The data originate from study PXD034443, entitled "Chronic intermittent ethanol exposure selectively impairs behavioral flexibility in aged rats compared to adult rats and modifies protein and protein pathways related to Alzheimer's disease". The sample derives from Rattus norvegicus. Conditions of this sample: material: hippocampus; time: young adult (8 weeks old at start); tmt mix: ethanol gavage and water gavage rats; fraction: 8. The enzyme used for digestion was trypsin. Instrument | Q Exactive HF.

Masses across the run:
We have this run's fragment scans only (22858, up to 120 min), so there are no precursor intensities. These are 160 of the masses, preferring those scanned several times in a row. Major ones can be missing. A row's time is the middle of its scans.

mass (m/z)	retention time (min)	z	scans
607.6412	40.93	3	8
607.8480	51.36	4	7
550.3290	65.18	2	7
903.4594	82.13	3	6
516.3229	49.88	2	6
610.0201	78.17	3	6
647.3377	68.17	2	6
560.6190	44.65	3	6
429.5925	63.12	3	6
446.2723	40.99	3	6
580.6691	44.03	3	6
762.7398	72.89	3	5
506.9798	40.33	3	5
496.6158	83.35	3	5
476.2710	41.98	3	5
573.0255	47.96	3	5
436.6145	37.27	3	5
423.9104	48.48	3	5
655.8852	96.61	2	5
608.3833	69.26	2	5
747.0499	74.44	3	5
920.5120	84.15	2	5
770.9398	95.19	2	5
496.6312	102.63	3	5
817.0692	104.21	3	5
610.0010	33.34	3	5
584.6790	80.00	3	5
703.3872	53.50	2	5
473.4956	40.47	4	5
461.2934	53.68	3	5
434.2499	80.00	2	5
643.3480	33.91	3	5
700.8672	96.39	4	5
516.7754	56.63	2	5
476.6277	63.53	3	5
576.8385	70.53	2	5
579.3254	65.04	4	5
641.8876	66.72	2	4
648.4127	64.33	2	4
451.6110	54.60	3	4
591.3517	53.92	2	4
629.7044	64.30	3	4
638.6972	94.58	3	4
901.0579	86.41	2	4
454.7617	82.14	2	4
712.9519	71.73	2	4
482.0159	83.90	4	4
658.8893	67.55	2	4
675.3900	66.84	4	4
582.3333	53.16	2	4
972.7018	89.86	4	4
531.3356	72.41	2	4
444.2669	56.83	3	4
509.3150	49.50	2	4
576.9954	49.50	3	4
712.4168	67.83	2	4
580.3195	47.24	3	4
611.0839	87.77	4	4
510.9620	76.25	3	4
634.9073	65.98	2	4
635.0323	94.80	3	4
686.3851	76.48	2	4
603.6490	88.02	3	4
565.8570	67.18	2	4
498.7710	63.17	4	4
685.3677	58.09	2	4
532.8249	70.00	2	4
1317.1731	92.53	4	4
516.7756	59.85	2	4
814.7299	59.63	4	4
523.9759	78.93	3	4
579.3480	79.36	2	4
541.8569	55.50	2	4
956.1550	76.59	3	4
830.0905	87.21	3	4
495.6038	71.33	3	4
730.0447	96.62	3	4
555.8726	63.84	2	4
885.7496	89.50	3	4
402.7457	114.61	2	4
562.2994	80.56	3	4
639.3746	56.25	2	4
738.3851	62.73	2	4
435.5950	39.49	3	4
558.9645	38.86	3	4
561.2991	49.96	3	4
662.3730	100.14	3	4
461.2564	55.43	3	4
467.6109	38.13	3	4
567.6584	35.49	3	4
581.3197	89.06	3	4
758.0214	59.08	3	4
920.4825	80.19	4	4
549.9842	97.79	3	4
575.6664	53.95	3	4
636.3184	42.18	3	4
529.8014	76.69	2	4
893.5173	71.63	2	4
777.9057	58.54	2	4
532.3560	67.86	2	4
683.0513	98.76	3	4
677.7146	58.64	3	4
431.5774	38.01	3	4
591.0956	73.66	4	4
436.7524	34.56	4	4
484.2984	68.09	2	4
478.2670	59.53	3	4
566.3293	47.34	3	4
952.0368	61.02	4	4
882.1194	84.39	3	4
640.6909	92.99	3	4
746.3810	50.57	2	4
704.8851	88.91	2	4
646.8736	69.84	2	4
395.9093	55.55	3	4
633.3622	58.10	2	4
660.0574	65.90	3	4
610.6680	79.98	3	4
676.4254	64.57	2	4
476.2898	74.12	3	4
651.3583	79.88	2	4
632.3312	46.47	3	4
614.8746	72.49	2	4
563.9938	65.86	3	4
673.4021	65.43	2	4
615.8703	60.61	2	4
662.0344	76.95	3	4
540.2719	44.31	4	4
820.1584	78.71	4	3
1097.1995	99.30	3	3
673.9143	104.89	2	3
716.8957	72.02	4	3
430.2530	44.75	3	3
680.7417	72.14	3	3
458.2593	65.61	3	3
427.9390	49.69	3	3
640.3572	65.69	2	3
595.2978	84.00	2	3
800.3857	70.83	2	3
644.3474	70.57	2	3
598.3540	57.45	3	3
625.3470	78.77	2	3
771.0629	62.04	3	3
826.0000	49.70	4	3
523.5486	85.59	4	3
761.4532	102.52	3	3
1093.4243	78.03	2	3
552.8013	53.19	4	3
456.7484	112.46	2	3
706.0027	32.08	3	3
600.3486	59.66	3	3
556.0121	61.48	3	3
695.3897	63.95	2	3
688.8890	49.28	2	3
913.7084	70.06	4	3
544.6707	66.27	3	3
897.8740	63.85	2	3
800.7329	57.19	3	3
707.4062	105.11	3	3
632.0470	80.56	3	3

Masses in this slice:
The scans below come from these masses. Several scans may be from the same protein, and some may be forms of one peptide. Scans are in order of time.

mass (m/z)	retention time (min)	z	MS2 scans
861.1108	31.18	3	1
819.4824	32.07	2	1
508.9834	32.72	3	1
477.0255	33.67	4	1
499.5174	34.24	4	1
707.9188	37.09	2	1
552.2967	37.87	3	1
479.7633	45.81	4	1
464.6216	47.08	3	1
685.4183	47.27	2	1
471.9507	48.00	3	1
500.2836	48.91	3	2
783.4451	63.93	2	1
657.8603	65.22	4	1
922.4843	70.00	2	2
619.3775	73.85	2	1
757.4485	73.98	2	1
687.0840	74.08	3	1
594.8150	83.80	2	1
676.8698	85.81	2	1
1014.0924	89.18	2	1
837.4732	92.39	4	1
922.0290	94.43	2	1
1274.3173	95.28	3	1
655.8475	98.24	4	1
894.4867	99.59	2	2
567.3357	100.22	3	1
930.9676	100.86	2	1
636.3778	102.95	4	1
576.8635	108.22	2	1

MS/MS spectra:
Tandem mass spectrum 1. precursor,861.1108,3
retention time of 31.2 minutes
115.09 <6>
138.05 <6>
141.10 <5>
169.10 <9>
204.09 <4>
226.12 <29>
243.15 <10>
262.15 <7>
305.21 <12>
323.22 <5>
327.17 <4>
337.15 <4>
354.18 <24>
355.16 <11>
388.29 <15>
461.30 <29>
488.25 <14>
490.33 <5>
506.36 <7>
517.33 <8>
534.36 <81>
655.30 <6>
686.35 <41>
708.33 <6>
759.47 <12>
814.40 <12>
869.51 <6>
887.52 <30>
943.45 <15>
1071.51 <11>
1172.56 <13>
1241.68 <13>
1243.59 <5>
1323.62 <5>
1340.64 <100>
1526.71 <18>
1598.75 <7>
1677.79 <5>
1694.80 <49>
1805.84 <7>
Leading candidate: TK(+304.21)PQQPAGEPATQEQPTPESR
Estimated confidence: 99%
Labelled peaks: y12+ (1340.64), b2+ (534.36), y16+ (1694.80), y6+ (686.35), b5+ (887.52), int(PQ) (226.12), int(PQQ) (354.18), y14+ (1526.71), y8+ (943.45), y4+ (488.25), y10+ (1172.56), b9+ (1241.68), b4+ (759.47), y7+ (814.40), whole tag (305.21), y9+ (1071.51), int(EQP) (355.16), int(PA) (169.10), b2-NH3+ (517.33), y17-NH3+ (1805.84), y2+ (262.15), a2+ (506.36), b5-H2O+ (869.51), int(PATQEQ) (655.30), y12-NH3+ (1323.62), int(PA-CO) (141.10), y11+ (1243.59), int(QPT) (327.17), int(EQP-H2O) (337.15)

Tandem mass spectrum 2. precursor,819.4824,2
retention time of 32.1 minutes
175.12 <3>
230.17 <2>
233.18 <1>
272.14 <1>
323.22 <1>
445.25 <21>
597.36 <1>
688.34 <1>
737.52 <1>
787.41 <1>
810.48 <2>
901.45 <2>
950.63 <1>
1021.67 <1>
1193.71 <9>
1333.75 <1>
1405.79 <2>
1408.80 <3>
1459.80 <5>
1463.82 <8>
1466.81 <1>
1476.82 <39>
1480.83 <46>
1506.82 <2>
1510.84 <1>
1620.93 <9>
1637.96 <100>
Leading candidate: (+304.21)-K(+304.21)NVAGDGVNR
Estimated confidence: 99%
Labelled peaks: precursor+ (1637.96), y4+ (445.25), b6+ (1193.71), y1+ (175.12), precursor-H2O++ (810.48), y9+ (901.45), y7+ (688.34), b6++ (597.36), b1+ (737.52), b3+ (950.63), b4+ (1021.67), y2-NH3+ (272.14), y8+ (787.41)

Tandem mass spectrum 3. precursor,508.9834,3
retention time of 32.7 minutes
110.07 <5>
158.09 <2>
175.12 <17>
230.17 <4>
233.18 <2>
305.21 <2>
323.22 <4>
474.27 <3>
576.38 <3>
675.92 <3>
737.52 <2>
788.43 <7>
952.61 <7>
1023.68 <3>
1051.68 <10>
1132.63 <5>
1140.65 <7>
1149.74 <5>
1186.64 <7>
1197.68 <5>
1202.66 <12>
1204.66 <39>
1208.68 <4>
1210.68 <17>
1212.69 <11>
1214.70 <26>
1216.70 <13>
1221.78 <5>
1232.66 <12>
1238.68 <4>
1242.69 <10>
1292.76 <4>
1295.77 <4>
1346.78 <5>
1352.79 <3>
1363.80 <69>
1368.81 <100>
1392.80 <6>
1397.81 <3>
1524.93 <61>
Leading candidate: (+304.21)-K(+304.21)SQVVAER
Estimated confidence: 90%
Labelled peaks: precursor+ (1524.93), y1+ (175.12), b4+ (1051.68), y7+ (788.43), b3+ (952.61), b6+ (1221.78), a4+ (1023.68), b7++ (675.92), y4+ (474.27), b1+ (737.52), y1-NH3+ (158.09), whole tag (305.21)

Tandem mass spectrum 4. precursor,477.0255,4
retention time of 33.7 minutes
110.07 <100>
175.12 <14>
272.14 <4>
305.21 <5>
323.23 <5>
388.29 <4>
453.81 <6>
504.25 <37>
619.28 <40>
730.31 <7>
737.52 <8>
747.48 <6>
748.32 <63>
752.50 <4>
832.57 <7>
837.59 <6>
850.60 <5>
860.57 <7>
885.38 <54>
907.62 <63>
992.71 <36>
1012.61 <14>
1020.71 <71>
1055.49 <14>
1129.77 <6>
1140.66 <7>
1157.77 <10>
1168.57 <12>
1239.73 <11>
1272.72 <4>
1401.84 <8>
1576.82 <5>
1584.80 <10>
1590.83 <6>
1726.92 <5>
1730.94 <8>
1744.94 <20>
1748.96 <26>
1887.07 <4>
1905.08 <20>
Leading candidate: (+304.21)-K(+304.21)LGIHEDSQNR
Estimated confidence: 99%
Labelled peaks: imm H (110.07), b4+ (1020.71), b3+ (907.62), y6+ (748.32), y7+ (885.38), y5+ (619.28), y4+ (504.25), a4+ (992.71), precursor+ (1905.08), y1+ (175.12), y9+ (1055.49), y10+ (1168.57), b5+ (1157.77), b7+ (1401.84), b1+ (737.52), y6-H2O+ (730.31), a5+ (1129.77), whole tag (305.21), b2+ (850.60), y2-NH3+ (272.14)

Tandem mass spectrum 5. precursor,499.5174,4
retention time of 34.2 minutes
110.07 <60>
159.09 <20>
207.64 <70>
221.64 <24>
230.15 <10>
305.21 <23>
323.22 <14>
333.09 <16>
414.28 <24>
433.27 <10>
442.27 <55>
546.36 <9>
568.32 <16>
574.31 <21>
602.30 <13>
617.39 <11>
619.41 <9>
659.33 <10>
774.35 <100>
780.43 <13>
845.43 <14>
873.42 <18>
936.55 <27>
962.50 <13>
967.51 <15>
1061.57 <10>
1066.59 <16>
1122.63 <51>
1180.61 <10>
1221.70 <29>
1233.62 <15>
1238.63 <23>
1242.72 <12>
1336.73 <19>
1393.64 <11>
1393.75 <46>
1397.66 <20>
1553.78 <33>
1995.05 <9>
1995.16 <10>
Leading candidate: (+304.21)-HC(+57.02)GDVWNTNK(+304.21)R
Estimated confidence: 99%
Labelled peaks: b4+ (774.35), imm H (110.07), b1+ (442.27), y6+ (1122.63), y9+ (1393.75), y10+ (1553.78), y7+ (1221.70), y5+ (936.55), b1++ (221.64), a1+ (414.28), whole tag (305.21), a2+ (574.31), imm W (159.09), y8+ (1336.73), b5+ (873.42), int(C(+57.02)GD) (333.09), a5+ (845.43), b2+ (602.30), b3+ (659.33), precursor+ (1995.05)

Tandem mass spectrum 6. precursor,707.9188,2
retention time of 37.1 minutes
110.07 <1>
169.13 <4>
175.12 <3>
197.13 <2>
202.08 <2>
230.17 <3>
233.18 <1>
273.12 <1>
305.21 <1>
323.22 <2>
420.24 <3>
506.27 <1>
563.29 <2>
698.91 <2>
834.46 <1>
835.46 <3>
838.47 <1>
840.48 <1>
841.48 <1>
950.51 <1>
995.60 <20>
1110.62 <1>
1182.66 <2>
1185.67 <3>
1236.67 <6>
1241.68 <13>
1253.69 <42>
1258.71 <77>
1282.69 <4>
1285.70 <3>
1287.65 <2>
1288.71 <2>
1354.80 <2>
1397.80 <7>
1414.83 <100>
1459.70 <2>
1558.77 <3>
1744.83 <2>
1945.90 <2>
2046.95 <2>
Leading candidate: (+304.21)-DK(+304.21)GPSFR
Estimated confidence: 90%
Labelled peaks: precursor+ (1414.83), y6+ (995.60), y1+ (175.12), b1+ (420.24), precursor-H2O++ (698.91), y5+ (563.29), whole tag (305.21), y4+ (506.27)

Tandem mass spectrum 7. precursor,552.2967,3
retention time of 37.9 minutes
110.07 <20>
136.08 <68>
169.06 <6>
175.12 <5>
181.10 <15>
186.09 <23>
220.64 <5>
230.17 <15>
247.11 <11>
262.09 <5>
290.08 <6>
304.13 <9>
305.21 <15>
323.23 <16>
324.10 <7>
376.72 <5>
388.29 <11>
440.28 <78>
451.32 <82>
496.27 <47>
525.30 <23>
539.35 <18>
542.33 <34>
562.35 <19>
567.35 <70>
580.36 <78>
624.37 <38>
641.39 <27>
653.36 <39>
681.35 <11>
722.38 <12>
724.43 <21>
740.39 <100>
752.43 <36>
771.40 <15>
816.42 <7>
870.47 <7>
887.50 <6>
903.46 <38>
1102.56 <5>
Leading candidate: (+304.21)-VYGQYC(+57.02)EK(+304.21)
Estimated confidence: 99%
Labelled peaks: y3+ (740.39), y1+ (451.32), y2+ (580.36), b2+ (567.35), imm Y (136.08), b3+ (624.37), y4+ (903.46), b4+ (752.43), int(GQ) (186.09), a4+ (724.43), y2-H2O+ (562.35), a2+ (539.35), whole tag (305.21), y3-H2O+ (722.38), int(YC(+57.02)) (324.10), int(C(+57.02)E) (290.08), int(C(+57.02)E-CO) (262.09)

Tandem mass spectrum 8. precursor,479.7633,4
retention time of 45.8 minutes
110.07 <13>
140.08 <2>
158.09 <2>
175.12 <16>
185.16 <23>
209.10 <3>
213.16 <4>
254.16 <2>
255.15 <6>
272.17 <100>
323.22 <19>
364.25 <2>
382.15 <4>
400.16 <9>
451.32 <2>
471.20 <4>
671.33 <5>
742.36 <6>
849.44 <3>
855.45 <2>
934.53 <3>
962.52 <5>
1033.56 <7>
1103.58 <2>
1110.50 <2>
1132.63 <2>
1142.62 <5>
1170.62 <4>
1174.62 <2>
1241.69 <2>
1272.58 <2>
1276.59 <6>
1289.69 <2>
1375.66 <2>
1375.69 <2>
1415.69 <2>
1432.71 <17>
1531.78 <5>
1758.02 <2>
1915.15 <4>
Leading candidate: (+304.21)-IVGSNASQLAHFDPR
Estimated confidence: 90%
Labelled peaks: y2+ (272.17), y1+ (175.12), imm H (110.07), int(HFD) (400.16), y2-NH3+ (255.15), y6+ (742.36), y5+ (671.33), int(AHFD) (471.20), int(AH) (209.10), y2-H2O+ (254.16), y7+ (855.45), y1-NH3+ (158.09)

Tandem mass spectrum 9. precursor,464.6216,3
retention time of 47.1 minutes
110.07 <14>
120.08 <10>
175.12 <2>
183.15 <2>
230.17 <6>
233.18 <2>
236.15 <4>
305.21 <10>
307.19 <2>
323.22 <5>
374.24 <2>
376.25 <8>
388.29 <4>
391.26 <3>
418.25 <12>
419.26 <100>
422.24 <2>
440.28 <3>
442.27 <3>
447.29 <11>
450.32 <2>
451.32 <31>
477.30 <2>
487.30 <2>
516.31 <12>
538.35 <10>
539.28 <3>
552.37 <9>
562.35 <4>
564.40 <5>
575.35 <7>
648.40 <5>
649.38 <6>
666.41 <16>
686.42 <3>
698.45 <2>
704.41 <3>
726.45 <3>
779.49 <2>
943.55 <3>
Leading candidate: (+304.21)-NPPINTK(+304.21)
Estimated confidence: 99%
Labelled peaks: b1+ (419.26), y1+ (451.32), y3+ (666.41), b2+ (516.31), whole tag (305.21), y2+ (552.37), y3-NH3+ (649.38), y3-H2O+ (648.40), a1+ (391.26), b4+ (726.45), y4+ (779.49), a4+ (698.45), int(PPIN) (422.24), y6++ (487.30)

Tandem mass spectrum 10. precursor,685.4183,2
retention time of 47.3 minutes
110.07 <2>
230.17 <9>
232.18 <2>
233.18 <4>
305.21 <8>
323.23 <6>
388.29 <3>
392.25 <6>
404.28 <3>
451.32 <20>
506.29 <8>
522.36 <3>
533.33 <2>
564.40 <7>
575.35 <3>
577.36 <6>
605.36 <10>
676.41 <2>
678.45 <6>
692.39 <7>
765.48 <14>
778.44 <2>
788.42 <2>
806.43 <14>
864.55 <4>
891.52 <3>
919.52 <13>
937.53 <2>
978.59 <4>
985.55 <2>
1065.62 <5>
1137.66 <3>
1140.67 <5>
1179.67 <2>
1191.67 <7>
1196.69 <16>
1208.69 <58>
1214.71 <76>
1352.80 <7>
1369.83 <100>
Leading candidate: (+304.21)-SNVSNLK(+304.21)
Estimated confidence: 99%
Labelled peaks: precursor+ (1369.83), y1+ (451.32), y4+ (765.48), b5+ (806.43), b6+ (919.52), b3+ (605.36), whole tag (305.21), b2+ (506.29), b4+ (692.39), y2+ (564.40), y3+ (678.45), a3+ (577.36), b1+ (392.25), y6+ (978.59), y5+ (864.55), a6+ (891.52), precursor-H2O++ (676.41), a5+ (778.44), b5-H2O+ (788.42)

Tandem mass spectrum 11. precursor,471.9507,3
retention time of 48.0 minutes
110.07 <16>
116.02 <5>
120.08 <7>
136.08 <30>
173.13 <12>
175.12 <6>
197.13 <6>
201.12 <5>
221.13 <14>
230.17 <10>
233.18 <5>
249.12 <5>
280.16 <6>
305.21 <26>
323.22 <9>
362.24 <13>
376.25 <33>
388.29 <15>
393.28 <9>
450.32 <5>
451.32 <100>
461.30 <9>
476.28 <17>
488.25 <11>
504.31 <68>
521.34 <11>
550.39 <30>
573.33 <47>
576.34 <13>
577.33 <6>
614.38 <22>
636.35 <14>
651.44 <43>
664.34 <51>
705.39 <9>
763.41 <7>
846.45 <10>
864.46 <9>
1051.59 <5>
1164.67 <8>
Leading candidate: (+304.21)-AQC(+57.02)VTVK(+304.21)
Estimated confidence: 99%
Labelled peaks: y1+ (451.32), b2+ (504.31), b3+ (664.34), y3+ (651.44), b1+ (376.25), y2+ (550.39), whole tag (305.21), a3+ (636.35), int(VT-CO) (173.13), b5-H2O+ (846.45), b5+ (864.46), b4+ (763.41), int(VT) (201.12)

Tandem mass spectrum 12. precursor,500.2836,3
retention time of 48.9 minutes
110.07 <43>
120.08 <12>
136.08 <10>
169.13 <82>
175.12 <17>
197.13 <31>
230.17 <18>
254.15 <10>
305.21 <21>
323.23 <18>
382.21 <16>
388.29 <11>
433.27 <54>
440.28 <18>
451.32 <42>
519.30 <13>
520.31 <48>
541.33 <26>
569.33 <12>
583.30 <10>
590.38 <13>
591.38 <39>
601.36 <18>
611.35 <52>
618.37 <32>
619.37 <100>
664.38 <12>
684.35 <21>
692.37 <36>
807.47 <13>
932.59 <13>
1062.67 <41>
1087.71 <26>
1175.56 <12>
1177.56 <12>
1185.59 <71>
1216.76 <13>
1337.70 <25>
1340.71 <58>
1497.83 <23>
Leading candidate: (+304.21)-QVC(+57.02)PVC(+57.02)K(+304.21)
Estimated confidence: 98%
Labelled peaks: b1+ (433.27), y2+ (611.35), y1+ (451.32), b3+ (692.37), whole tag (305.21), y4+ (807.47), a3+ (664.38)

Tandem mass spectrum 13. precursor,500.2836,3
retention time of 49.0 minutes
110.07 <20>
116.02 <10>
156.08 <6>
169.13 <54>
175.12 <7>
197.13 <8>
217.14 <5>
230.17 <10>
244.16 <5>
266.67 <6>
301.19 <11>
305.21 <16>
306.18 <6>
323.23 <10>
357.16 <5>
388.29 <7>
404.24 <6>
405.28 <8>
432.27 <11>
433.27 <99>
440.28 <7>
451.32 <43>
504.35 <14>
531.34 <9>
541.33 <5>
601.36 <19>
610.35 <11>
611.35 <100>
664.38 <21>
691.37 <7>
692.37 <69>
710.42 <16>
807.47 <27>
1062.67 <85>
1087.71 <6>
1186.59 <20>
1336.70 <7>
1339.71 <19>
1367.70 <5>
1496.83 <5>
The same precursor as scan 12 and at about the same time. Shared peaks include scan 12's b1+, b3+, y1+, y2+ and y4+.
Leading candidate: (+304.21)-QVC(+57.02)PVC(+57.02)K(+304.21)
Estimated confidence: 99%
Labelled peaks: y2+ (611.35), b1+ (433.27), b3+ (692.37), int(PV-CO) (169.13), y1+ (451.32), y4+ (807.47), a3+ (664.38), whole tag (305.21), y3+ (710.42), a2+ (504.35), int(PV) (197.13), a1+ (405.28), y2++ (306.18), y4++ (404.24), int(VC(+57.02)P) (357.16)

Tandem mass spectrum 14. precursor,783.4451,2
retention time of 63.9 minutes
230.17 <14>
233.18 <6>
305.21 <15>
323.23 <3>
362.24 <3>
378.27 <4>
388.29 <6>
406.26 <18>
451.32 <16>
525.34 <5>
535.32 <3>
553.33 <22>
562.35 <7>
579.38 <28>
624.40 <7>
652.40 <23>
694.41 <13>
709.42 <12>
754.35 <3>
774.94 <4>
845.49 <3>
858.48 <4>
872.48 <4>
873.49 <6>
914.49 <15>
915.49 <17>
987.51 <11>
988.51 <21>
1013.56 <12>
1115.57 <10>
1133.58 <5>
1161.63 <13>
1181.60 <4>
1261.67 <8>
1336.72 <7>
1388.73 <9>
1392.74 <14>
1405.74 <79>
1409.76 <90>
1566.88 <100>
Leading candidate: (+304.21)-TFVGYDQK(+304.21)
Estimated confidence: 99%
Labelled peaks: y2+ (579.38), b3+ (652.40), b2+ (553.33), b1+ (406.26), y5+ 13C (915.49), y1+ (451.32), y5+ (914.49), whole tag (305.21), y3+ (694.41), y6+ (1013.56), b4+ (709.42), b6+ (987.51), b7+ (1115.57), a3+ (624.40), y2-NH3+ (562.35), a2+ (525.34), b5+ (872.48), a1+ (378.27), b2-H2O+ (535.32)

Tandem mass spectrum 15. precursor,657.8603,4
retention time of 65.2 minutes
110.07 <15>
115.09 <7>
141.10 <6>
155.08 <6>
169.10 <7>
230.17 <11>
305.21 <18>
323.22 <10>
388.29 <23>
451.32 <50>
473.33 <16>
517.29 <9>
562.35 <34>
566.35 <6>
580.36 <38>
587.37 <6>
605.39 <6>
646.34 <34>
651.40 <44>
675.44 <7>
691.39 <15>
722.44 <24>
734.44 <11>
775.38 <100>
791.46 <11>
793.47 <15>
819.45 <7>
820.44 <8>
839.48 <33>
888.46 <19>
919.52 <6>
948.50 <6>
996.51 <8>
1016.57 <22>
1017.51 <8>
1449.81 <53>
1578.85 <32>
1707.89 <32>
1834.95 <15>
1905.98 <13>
Leading candidate: (+304.21)-DPEEIEK(+304.21)EEQAAAEK(+304.21)
Estimated confidence: 99%
Labelled peaks: b4+ (775.38), b7+ (1449.81), y1+ (451.32), y3+ (651.40), y2+ (580.36), b3+ (646.34), y2-H2O+ (562.35), b8+ (1578.85), b9+ (1707.89), y4+ (722.44), b5+ (888.46), whole tag (305.21), y5+ (793.47), int(EK(+304.21)E) (691.39), b2+ (517.29), b6+ (1017.51), int(EK(+304.21)EE) (820.44), int(K(+304.21)EEQ) (819.45), int(IEK(+304.21)) (675.44)

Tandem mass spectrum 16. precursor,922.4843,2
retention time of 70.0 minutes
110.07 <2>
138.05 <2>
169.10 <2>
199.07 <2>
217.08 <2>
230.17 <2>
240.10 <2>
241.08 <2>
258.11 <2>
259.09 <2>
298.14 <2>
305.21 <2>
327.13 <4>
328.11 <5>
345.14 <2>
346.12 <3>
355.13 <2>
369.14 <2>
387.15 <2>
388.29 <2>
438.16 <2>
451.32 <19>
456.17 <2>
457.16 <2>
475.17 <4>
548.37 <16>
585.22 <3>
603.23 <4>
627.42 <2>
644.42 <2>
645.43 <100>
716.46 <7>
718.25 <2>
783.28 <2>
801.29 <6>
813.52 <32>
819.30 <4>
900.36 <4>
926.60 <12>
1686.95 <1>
Leading candidate: DTEEQDTVLPAPPK(+304.21)
Estimated confidence: 99%
Labelled peaks: y3+ (645.43), y5+ (813.52), y1+ (451.32), y2+ (548.37), y6+ (926.60), y4+ (716.46), b7-H2O+ (801.29), b3-H2O+ (328.11), b5+ (603.23), b4+ (475.17), b7+ (819.30), b8-H2O+ (900.36), int(QDT-H2O) (327.13), b5-H2O+ (585.22), b3+ (346.12), int(EE) (259.09), b2+ (217.08), b6+ (718.25), y3-H2O+ (627.42), whole tag (305.21), b2-H2O+ (199.07), int(PA) (169.10), int(QDT) (345.14), b4-H2O+ (457.16), int(EQ-H2O) (240.10), int(EEQ-H2O) (369.14), int(EE-H2O) (241.08), int(EQ) (258.11), int(EEQ) (387.15)

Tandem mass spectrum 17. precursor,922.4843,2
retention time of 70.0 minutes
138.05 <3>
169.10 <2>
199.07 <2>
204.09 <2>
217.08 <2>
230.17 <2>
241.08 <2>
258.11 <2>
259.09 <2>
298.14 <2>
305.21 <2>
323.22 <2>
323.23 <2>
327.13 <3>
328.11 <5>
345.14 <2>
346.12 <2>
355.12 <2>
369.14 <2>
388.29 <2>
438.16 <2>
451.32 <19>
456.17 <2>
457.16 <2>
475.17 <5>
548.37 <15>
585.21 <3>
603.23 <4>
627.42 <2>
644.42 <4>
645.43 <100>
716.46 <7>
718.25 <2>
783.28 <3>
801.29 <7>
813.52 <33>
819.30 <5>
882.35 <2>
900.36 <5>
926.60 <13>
Same precursor as scan 16 and at about the same time. Recurring here: scan 16's b6+, b7+, y1+, y2+, y3+, y4+, y5+ and y6+.
Leading candidate: DTEEQDTVLPAPPK(+304.21)
Estimated confidence: 99%
Labelled peaks: y3+ (645.43), y5+ (813.52), y1+ (451.32), y2+ (548.37), y6+ (926.60), y4+ (716.46), b7-H2O+ (801.29), b3-H2O+ (328.11), b8-H2O+ (900.36), b7+ (819.30), b4+ (475.17), b5+ (603.23), b5-H2O+ (585.21), int(QDT-H2O) (327.13), b2+ (217.08), b3+ (346.12), b2-H2O+ (199.07), int(EE) (259.09), b6+ (718.25), y3-H2O+ (627.42), int(PA) (169.10), b4-H2O+ (457.16), whole tag (305.21), int(QDT) (345.14), int(EE-H2O) (241.08), int(EQ) (258.11)

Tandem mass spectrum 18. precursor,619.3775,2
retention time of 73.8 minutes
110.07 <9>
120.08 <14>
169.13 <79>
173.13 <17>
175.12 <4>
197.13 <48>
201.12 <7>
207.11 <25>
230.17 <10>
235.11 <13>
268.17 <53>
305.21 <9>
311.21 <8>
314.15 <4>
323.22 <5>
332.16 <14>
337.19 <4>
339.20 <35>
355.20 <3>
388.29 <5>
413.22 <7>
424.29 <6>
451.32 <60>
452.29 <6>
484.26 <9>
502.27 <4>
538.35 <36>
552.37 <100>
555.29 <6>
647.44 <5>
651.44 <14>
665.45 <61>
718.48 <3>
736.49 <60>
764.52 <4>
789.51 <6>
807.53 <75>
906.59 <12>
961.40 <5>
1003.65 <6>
Leading candidate: SFPVAALTK(+304.21)
Estimated confidence: 99%
Labelled peaks: y2+ (552.37), int(PV-CO) (169.13), y5+ (807.53), y3+ (665.45), y1+ (451.32), y4+ (736.49), int(PVA) (268.17), int(PV) (197.13), int(PVAA) (339.20), a2+ (207.11), imm F (120.08), b3+ (332.16), b2+ (235.11), y6+ (906.59), whole tag (305.21), b5-H2O+ (484.26), b4-H2O+ (413.22), b6-H2O+ (555.29), y7+ (1003.65), y5-H2O+ (789.51), int(PVAAL) (452.29), y3-H2O+ (647.44), b3-H2O+ (314.15), b5+ (502.27), y4-H2O+ (718.48)

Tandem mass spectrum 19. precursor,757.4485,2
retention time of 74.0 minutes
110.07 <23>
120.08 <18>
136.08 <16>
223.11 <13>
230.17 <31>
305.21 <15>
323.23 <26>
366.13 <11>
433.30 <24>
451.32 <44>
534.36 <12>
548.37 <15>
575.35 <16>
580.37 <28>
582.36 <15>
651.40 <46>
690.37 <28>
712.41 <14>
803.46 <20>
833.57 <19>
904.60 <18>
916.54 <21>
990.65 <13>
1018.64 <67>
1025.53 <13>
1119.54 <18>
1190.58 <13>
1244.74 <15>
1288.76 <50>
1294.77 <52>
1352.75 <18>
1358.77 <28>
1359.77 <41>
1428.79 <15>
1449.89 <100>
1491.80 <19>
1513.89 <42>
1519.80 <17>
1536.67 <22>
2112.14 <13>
Leading candidate: (+304.21)-NGVDLLM(+15.99)K(+304.21)
Estimated confidence: 90%
Labelled peaks: y1+ (451.32), precursor+ (1513.89), b4+ (690.37), b6+ (916.54), b5+ (803.46), b3+ (575.35), whole tag (305.21), y2-CH4SO+ (534.36)
Probable co-eluting peptide: (+304.21)-GGGVHYEDAC(+57.02)GELEFGDDETMK(+304.21)/4 at m/z 756.85, with y2+ (582.36), b5+ (712.41), b8+ (1119.54), b9+ (1190.58), b12+ (1536.67)

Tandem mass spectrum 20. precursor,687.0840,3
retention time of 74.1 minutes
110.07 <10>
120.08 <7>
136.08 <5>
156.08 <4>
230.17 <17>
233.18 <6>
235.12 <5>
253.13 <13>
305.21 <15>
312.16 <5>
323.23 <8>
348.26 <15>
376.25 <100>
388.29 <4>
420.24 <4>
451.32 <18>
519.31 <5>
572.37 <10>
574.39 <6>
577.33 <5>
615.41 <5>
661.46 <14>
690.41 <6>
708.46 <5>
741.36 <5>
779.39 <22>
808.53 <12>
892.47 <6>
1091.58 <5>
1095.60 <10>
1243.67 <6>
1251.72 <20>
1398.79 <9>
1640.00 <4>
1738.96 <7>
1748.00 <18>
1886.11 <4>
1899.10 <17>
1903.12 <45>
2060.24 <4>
Leading candidate: (+304.21)-DGNLK(+304.21)DFPIK(+304.21)
Estimated confidence: 90%
Labelled peaks: b6+ (1251.72), y1+ (451.32), whole tag (305.21), y3+ (661.46), y4+ (808.53), b7+ (1398.79), imm F (120.08), b1+ (420.24), y9+ (1640.00)

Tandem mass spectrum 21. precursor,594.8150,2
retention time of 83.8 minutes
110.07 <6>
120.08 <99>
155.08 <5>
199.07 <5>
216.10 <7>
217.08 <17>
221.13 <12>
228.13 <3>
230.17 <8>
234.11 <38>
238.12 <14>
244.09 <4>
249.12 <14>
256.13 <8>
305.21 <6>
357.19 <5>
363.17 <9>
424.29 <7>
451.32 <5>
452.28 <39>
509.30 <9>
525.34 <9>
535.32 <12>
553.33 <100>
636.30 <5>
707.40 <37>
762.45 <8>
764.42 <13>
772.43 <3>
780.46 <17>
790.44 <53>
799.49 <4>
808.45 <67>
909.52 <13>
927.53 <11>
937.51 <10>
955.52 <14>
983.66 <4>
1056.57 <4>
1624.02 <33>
Leading candidate: (+304.21)-FTPGTFTN
Estimated confidence: 99%
Labelled peaks: b2+ (553.33), imm F (120.08), b5+ (808.45), b5-H2O+ (790.44), b1+ (452.28), y2+ (234.11), b4+ (707.40), a5+ (780.46), y2-NH3+ (217.08), int(TF) (249.12), b6+ (955.52), int(TPG-H2O) (238.12), int(TF-CO) (221.13), b2-H2O+ (535.32), a6+ (927.53), b6-H2O+ (937.51), y3-H2O+ (363.17), a2+ (525.34), int(TPG) (256.13), a1+ (424.29), y2-H2O+ (216.10), whole tag (305.21), y6+ (636.30), int(PG) (155.08), b7+ (1056.57)

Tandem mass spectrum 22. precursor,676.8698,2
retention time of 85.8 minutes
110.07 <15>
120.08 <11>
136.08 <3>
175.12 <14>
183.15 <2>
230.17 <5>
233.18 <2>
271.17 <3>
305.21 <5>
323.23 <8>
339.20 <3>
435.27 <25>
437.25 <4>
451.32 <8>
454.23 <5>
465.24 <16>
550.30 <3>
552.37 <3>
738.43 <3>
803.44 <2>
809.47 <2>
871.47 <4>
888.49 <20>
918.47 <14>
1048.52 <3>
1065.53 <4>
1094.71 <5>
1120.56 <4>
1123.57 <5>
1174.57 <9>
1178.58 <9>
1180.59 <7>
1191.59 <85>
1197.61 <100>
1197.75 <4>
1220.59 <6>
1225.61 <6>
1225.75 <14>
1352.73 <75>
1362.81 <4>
Leading candidate: (+304.21)-C(+57.02)PLQDFLR
Estimated confidence: 99%
Labelled peaks: precursor+ (1352.73), y3+ (435.27), y7+ (888.49), b1+ (465.24), y1+ (175.12), b5+ (918.47), imm F (120.08), int(PLQD) (454.23), whole tag (305.21), a1+ (437.25), y7-NH3+ (871.47), b6+ (1065.53), y2-NH3+ (271.17), int(PLQ) (339.20), y4+ (550.30), b4+ (803.44)

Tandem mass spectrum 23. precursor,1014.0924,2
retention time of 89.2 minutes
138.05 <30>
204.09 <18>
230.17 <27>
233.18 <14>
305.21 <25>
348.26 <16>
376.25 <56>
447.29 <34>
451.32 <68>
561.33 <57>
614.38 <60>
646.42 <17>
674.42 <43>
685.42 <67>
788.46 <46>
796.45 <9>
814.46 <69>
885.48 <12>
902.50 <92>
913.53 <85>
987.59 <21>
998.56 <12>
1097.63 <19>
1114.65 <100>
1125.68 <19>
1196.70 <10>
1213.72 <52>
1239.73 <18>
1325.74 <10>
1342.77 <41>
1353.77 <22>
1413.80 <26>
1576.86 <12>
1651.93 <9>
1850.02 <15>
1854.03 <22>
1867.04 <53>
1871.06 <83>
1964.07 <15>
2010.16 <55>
Leading candidate: (+304.21)-AANLNNLVVEAYK(+304.21)
Estimated confidence: 99%
Labelled peaks: b8+ (1114.65), b6+ (902.50), y5+ (913.53), y4+ (814.46), y1+ (451.32), y3+ (685.42), y2+ (614.38), b3+ (561.33), b1+ (376.25), b9+ (1213.72), b5+ (788.46), b4+ (674.42), b10+ (1342.77), b2+ (447.29), b11+ (1413.80), whole tag (305.21), y9+ (1353.77), y7+ (1125.68), b8-NH3+ (1097.63), y8+ (1239.73), a4+ (646.42), a1+ (348.26), b7-NH3+ (998.56), b12+ (1576.86), b6-NH3+ (885.48), b9-NH3+ (1196.70), b10-NH3+ (1325.74), y4-H2O+ (796.45), y12+ (1651.93)

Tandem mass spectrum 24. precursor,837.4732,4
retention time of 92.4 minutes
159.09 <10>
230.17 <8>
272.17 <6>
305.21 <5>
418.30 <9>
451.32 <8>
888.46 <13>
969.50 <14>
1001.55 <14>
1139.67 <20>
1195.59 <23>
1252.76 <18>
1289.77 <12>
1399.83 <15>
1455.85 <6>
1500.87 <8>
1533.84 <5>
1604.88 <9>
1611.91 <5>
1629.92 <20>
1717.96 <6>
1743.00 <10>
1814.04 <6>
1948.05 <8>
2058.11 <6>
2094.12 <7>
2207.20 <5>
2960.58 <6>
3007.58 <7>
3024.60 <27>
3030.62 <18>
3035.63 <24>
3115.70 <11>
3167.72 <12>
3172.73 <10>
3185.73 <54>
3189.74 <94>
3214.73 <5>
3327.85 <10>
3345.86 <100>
Leading candidate: (+304.21)-K(+304.21)C(+57.02)LELFTELAEDK(+304.21)ENYK(+304.21)
Estimated confidence: 99%
Labelled peaks: b4+ (1139.67), b8+ (1629.92), b5+ (1252.76), b6+ (1399.83), y5+ (1289.77), b9+ (1743.00), y8+ (1604.88), b7+ (1500.87), y1+ (451.32), y11+ (1948.05), b10+ (1814.04), y9+ (1717.96), b12+ (2058.11), whole tag (305.21), y7+ (1533.84), b8-H2O+ (1611.91)

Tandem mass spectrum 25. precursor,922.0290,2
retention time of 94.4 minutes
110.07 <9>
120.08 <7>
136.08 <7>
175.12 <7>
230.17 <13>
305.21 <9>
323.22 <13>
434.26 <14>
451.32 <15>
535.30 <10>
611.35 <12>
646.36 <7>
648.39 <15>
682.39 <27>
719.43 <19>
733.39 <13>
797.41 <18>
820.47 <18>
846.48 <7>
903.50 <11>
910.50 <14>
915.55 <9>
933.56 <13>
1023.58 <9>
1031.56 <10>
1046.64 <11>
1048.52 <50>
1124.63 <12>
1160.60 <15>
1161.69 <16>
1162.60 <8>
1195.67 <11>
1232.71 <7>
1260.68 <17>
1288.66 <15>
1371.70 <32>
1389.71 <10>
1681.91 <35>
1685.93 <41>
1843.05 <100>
Leading candidate: (+304.21)-ETLATLLDAC(+57.02)K(+304.21)
Estimated confidence: 99%
Labelled peaks: precursor+ (1843.05), y3+ (682.39), b4+ (719.43), b5+ (820.47), y4+ (797.41), y1+ (451.32), b3+ (648.39), b1+ (434.26), y5+ (910.50), b6+ (933.56), y7+ (1124.63), y2+ (611.35), b7+ (1046.64), y8+ (1195.67), b2+ (535.30), whole tag (305.21), b6-H2O+ (915.55), y6+ (1023.58), b9+ (1232.71), y9-NH3++ (646.36)

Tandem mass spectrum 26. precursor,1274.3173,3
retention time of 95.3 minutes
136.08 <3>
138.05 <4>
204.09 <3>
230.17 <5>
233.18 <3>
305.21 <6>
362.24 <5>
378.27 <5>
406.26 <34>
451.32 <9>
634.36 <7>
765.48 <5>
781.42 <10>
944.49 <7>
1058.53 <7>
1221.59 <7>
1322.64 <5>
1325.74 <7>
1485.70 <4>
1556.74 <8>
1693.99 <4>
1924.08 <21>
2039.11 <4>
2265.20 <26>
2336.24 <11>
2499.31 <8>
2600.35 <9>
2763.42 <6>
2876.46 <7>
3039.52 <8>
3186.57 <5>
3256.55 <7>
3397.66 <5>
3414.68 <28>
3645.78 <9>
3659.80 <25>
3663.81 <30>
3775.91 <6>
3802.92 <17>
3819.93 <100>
Leading candidate: (+304.21)-TPMFYNYTYAPEDTEVLRPYSNVSNLK(+304.21)
Estimated confidence: 99%
Labelled peaks: b1+ (406.26), y17+ (2265.20), y14+ (1924.08), y18+ (2336.24), b4+ (781.42), y20+ (2600.35), y1+ (451.32), y19+ (2499.31), b10+ (1556.74), b3+ (634.36), b5+ (944.49), b6+ (1058.53), y9+ (1325.74), b7+ (1221.59), y21+ (2763.42), whole tag (305.21), y4+ (765.48), y26-H2O+ (3397.66), b8+ (1322.64), a1+ (378.27), y12+ (1693.99), y15+ (2039.11), b9+ (1485.70), imm Y (136.08)

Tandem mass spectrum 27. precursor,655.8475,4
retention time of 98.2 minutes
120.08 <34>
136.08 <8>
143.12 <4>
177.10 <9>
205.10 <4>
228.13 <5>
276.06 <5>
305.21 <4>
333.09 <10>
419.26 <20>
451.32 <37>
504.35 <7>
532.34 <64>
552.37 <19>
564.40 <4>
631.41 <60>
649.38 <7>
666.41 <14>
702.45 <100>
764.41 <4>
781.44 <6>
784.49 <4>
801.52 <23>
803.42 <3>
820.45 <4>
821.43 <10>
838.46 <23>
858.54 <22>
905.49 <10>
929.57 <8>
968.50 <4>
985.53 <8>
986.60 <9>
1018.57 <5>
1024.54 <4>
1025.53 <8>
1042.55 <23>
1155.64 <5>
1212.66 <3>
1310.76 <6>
Leading candidate: (+304.21)-NIVAVGAGFC(+57.02)DGLGFGDNTK(+304.21)
Estimated confidence: 99%
Labelled peaks: b4+ (702.45), b2+ (532.34), b3+ (631.41), y1+ (451.32), imm F (120.08), b5+ (801.52), y5+ (838.46), y7+ (1042.55), b6+ (858.54), b1+ (419.26), y2+ (552.37), y3+ (666.41), int(C(+57.02)DG) (333.09), y5-NH3+ (821.43), b8+ (986.60), int(GF-CO) (177.10), y7-NH3+ (1025.53), b7+ (929.57), y6+ (985.53), y3-NH3+ (649.38), a2+ (504.35), y4+ (781.44), int(C(+57.02)D) (276.06), y8+ (1155.64), int(AVG) (228.13), int(GF) (205.10), y5-H2O+ (820.45), b5-NH3+ (784.49), y4-NH3+ (764.41), whole tag (305.21), y7-H2O+ (1024.54), y6-NH3+ (968.50), y9+ (1212.66)

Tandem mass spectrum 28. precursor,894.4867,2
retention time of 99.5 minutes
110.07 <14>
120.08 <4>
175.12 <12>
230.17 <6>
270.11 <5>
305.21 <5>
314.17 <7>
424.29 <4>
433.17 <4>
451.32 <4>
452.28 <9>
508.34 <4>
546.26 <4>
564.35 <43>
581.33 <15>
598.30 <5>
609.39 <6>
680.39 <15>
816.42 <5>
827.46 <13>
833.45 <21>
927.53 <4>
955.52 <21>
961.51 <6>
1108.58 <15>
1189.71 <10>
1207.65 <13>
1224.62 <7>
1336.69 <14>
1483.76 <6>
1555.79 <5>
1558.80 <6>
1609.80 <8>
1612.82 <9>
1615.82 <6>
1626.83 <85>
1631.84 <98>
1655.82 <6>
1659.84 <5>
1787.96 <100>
Leading candidate: (+304.21)-FEVFQPGDYIIR
Estimated confidence: 99%
Labelled peaks: precursor+ (1787.96), y4+ (564.35), b5+ (955.52), y7+ (833.45), b3+ (680.39), y9+ (1108.58), b2+ (581.33), y11+ (1336.69), y10+ (1207.65), b4+ (827.46), y1+ (175.12), b1+ (452.28), b8+ (1224.62), y8+ (961.51), whole tag (305.21), y7-NH3+ (816.42), int(PGD) (270.11), int(PGDY) (433.17), imm F (120.08), a1+ (424.29), int(PGDYI) (546.26), a5+ (927.53)

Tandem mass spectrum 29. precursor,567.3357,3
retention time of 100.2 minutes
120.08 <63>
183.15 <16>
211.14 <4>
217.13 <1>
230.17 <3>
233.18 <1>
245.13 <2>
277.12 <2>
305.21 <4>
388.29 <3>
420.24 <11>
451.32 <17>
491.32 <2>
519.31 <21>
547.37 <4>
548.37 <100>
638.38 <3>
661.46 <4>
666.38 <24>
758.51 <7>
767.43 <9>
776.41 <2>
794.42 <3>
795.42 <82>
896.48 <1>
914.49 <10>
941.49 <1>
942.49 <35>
Leading candidate: (+304.21)-DVFEFPLPK(+304.21)
Estimated confidence: 99%
Labelled peaks: y2+ (548.37), b4+ (795.42), imm F (120.08), b5+ (942.49), b3+ (666.38), b2+ (519.31), y1+ (451.32), int(PL-CO) (183.15), b1+ (420.24), a5+ (914.49), a4+ (767.43), y4+ (758.51), int(PL) (211.14), y3+ (661.46), whole tag (305.21), a3+ (638.38), int(FE) (277.12), a2+ (491.32), int(FP) (245.13), int(FP-CO) (217.13)

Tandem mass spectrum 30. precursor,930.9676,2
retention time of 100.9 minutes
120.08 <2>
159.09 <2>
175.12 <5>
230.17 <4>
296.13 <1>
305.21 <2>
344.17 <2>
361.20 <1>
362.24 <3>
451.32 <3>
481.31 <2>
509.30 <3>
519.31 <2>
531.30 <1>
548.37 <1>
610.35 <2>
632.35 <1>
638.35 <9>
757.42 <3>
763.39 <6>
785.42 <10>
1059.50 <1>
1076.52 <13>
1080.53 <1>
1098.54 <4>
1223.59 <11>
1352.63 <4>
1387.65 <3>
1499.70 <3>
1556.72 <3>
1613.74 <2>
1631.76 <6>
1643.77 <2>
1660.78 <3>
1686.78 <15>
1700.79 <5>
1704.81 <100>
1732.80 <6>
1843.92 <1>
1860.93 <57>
Leading candidate: (+304.21)-GFEFPSEMTGIWR
Estimated confidence: 99%
Labelled peaks: precursor+ (1860.93), y9+ (1076.52), y10+ (1223.59), b4+ (785.42), b3+ (638.35), y6+ (763.39), y1+ (175.12), y11+ (1352.63), b7+ (1098.54), y12+ (1499.70), a4+ (757.42), b1+ (362.24), b2+ (509.30), b10+ (1387.65), y2-NH3+ (344.17), whole tag (305.21), imm W (159.09), a2+ (481.31), a3+ (610.35), imm F (120.08), y9-NH3+ (1059.50), y2+ (361.20), b7-H2O+ (1080.53), y4+ (531.30), y5+ (632.35)

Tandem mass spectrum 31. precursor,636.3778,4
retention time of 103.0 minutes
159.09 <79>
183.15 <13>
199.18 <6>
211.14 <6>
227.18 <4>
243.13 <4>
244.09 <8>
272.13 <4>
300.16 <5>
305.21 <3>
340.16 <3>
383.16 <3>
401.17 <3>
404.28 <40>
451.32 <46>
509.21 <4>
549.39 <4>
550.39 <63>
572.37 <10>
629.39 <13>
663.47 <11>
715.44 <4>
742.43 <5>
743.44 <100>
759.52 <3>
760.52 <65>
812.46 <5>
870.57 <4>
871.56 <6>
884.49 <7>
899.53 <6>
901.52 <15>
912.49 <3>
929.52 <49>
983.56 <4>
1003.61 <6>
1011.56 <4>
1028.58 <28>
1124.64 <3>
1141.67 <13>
Leading candidate: (+304.21)-VPAGNWVLIEGVDQPIVK(+304.21)
Estimated confidence: 99%
Labelled peaks: b5+ (743.44), imm W (159.09), y4+ (760.52), y2+ (550.39), b6+ (929.52), y1+ (451.32), b1+ (404.28), b7+ (1028.58), a6+ (901.52), int(PI-CO) (183.15), b8+ (1141.67), b4+ (629.39), y3+ (663.47), b3+ (572.37), int(DQ) (244.09), y6+ (1003.61), int(LI-CO) (199.18), int(PI) (211.14), y5-NH3+ (871.56), int(IEG) (300.16), int(LI) (227.18), int(IE) (243.13), b7-NH3+ (1011.56), a5+ (715.44), int(PAGN) (340.16), b8-NH3+ (1124.64), whole tag (305.21), int(EGVD) (401.17), b6-NH3+ (912.49)

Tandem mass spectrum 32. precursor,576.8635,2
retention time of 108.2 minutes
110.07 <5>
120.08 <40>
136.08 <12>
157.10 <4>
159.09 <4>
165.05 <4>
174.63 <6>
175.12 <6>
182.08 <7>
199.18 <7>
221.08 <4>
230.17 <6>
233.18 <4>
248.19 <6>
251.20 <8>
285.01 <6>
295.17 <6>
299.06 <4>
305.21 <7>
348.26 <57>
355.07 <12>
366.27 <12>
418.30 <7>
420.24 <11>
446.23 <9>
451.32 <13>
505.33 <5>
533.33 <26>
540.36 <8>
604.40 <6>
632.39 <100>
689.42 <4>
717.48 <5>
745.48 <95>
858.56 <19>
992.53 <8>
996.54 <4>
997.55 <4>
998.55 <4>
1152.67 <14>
Leading candidate: (+304.21)-DLVILLY
Estimated confidence: 99%
Labelled peaks: b3+ (632.39), b4+ (745.48), b2+ (533.33), b5+ (858.56), imm Y (136.08), b1+ (420.24), y1+ (182.08), whole tag (305.21), y2+ (295.17), a3+ (604.40), a2+ (505.33), a4+ (717.48)

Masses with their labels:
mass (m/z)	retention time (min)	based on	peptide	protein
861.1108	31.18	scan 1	TK(+304.21)PQQPAGEPATQEQPTPESR	Rph3a
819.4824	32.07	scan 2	(+304.21)-K(+304.21)NVAGDGVNR	Rph3a
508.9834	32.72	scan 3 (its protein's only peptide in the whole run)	(+304.21)-K(+304.21)SQVVAER	Coro6 (rests on one peptide)
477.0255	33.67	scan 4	(+304.21)-K(+304.21)LGIHEDSQNR	Hsp90aa1
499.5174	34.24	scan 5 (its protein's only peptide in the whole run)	(+304.21)-HC(+57.02)GDVWNTNK(+304.21)R	Ccdc127 (rests on one peptide)
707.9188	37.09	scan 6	(+304.21)-DK(+304.21)GPSFR	Sbf1
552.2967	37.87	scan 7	(+304.21)-VYGQYC(+57.02)EK(+304.21)	Itgb8
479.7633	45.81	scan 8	(+304.21)-IVGSNASQLAHFDPR	Gpd1
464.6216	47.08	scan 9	(+304.21)-NPPINTK(+304.21)	Arpc5
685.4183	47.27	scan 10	(+304.21)-SNVSNLK(+304.21)	Sbf1
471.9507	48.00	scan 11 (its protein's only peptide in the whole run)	(+304.21)-AQC(+57.02)VTVK(+304.21)	Rwdd3 (rests on one peptide)
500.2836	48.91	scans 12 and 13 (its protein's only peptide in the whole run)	(+304.21)-QVC(+57.02)PVC(+57.02)K(+304.21)	Rnf185 (rests on one peptide)
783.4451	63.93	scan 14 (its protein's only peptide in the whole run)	(+304.21)-TFVGYDQK(+304.21)	Ca4 (rests on one peptide)
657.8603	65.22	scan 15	(+304.21)-DPEEIEK(+304.21)EEQAAAEK(+304.21)	Rpsa
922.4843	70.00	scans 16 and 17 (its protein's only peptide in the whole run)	DTEEQDTVLPAPPK(+304.21)	Ccsap (rests on one peptide)
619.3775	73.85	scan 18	SFPVAALTK(+304.21)	Sbf1
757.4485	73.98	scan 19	(+304.21)-NGVDLLM(+15.99)K(+304.21)	Arpc5
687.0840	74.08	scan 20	(+304.21)-DGNLK(+304.21)DFPIK(+304.21)	Padi2
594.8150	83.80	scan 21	(+304.21)-FTPGTFTN	Rpsa
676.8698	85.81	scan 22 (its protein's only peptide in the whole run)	(+304.21)-C(+57.02)PLQDFLR	Acp2 (rests on one peptide)
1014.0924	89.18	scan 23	(+304.21)-AANLNNLVVEAYK(+304.21)	Itgb8
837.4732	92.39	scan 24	(+304.21)-K(+304.21)C(+57.02)LELFTELAEDK(+304.21)ENYK(+304.21)	Hsp90aa1
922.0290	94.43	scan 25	(+304.21)-ETLATLLDAC(+57.02)K(+304.21)	Ankrd34a
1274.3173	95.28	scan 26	(+304.21)-TPMFYNYTYAPEDTEVLRPYSNVSNLK(+304.21)	Sbf1
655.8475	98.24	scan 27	(+304.21)-NIVAVGAGFC(+57.02)DGLGFGDNTK(+304.21)	Gpd1
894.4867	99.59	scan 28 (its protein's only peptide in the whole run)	(+304.21)-FEVFQPGDYIIR	Hcn2 (or a close relative) (rests on one peptide)
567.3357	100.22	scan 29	(+304.21)-DVFEFPLPK(+304.21)	Ankrd34a
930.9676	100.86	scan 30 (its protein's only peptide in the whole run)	(+304.21)-GFEFPSEMTGIWR	Clic6 (rests on one peptide)
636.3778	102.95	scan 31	(+304.21)-VPAGNWVLIEGVDQPIVK(+304.21)	Eftud2
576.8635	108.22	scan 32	(+304.21)-DLVILLY	Hsp90aa1

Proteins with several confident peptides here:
- Scans 1 and 2: 2 peptides of Rabphilin-3A (Rph3a, P47709). These scans cover residues 84-93 and 172-192 of its 684 residues.
- Scans 4, 24 and 32: 3 peptides of Heat shock protein HSP 90-alpha (Hsp90aa1, P82995). These scans cover residues 420-436, 447-457 and 662-668 of its 733 residues.
- Scans 6, 10, 18 and 26: 4 peptides of SET binding factor 1 (Sbf1, M0RAP5). These scans cover residues 955-963, 1043-1049 and 1590-1616 of its 1893 residues.
- Scans 7 and 23: 2 peptides of Integrin beta (Itgb8, A0ABK0L719). These scans cover residues 370-382 and 540-547 of its 825 residues.
- Scans 8 and 27: 2 peptides of Glycerol-3-phosphate dehydrogenase [NAD(+)], cytoplasmic (Gpd1, O35077). These scans cover residues 21-35 and 205-224 of its 349 residues.
- Scans 9 and 19: 2 peptides of Actin-related protein 2/3 complex subunit 5 (Arpc5, Q4KLF8). These scans cover residues 61-67 and 101-108 of its 151 residues.
- Scans 15 and 21: 2 peptides of Small ribosomal subunit protein uS2 (Rpsa, P38983). These scans cover residues 103-110 and 206-220 of its 295 residues.
- Scans 25 and 29: 2 peptides of Ankyrin repeat domain-containing protein 34A (Ankrd34a, Q5BJT1). These scans cover residues 125-135 and 211-219 of its 495 residues.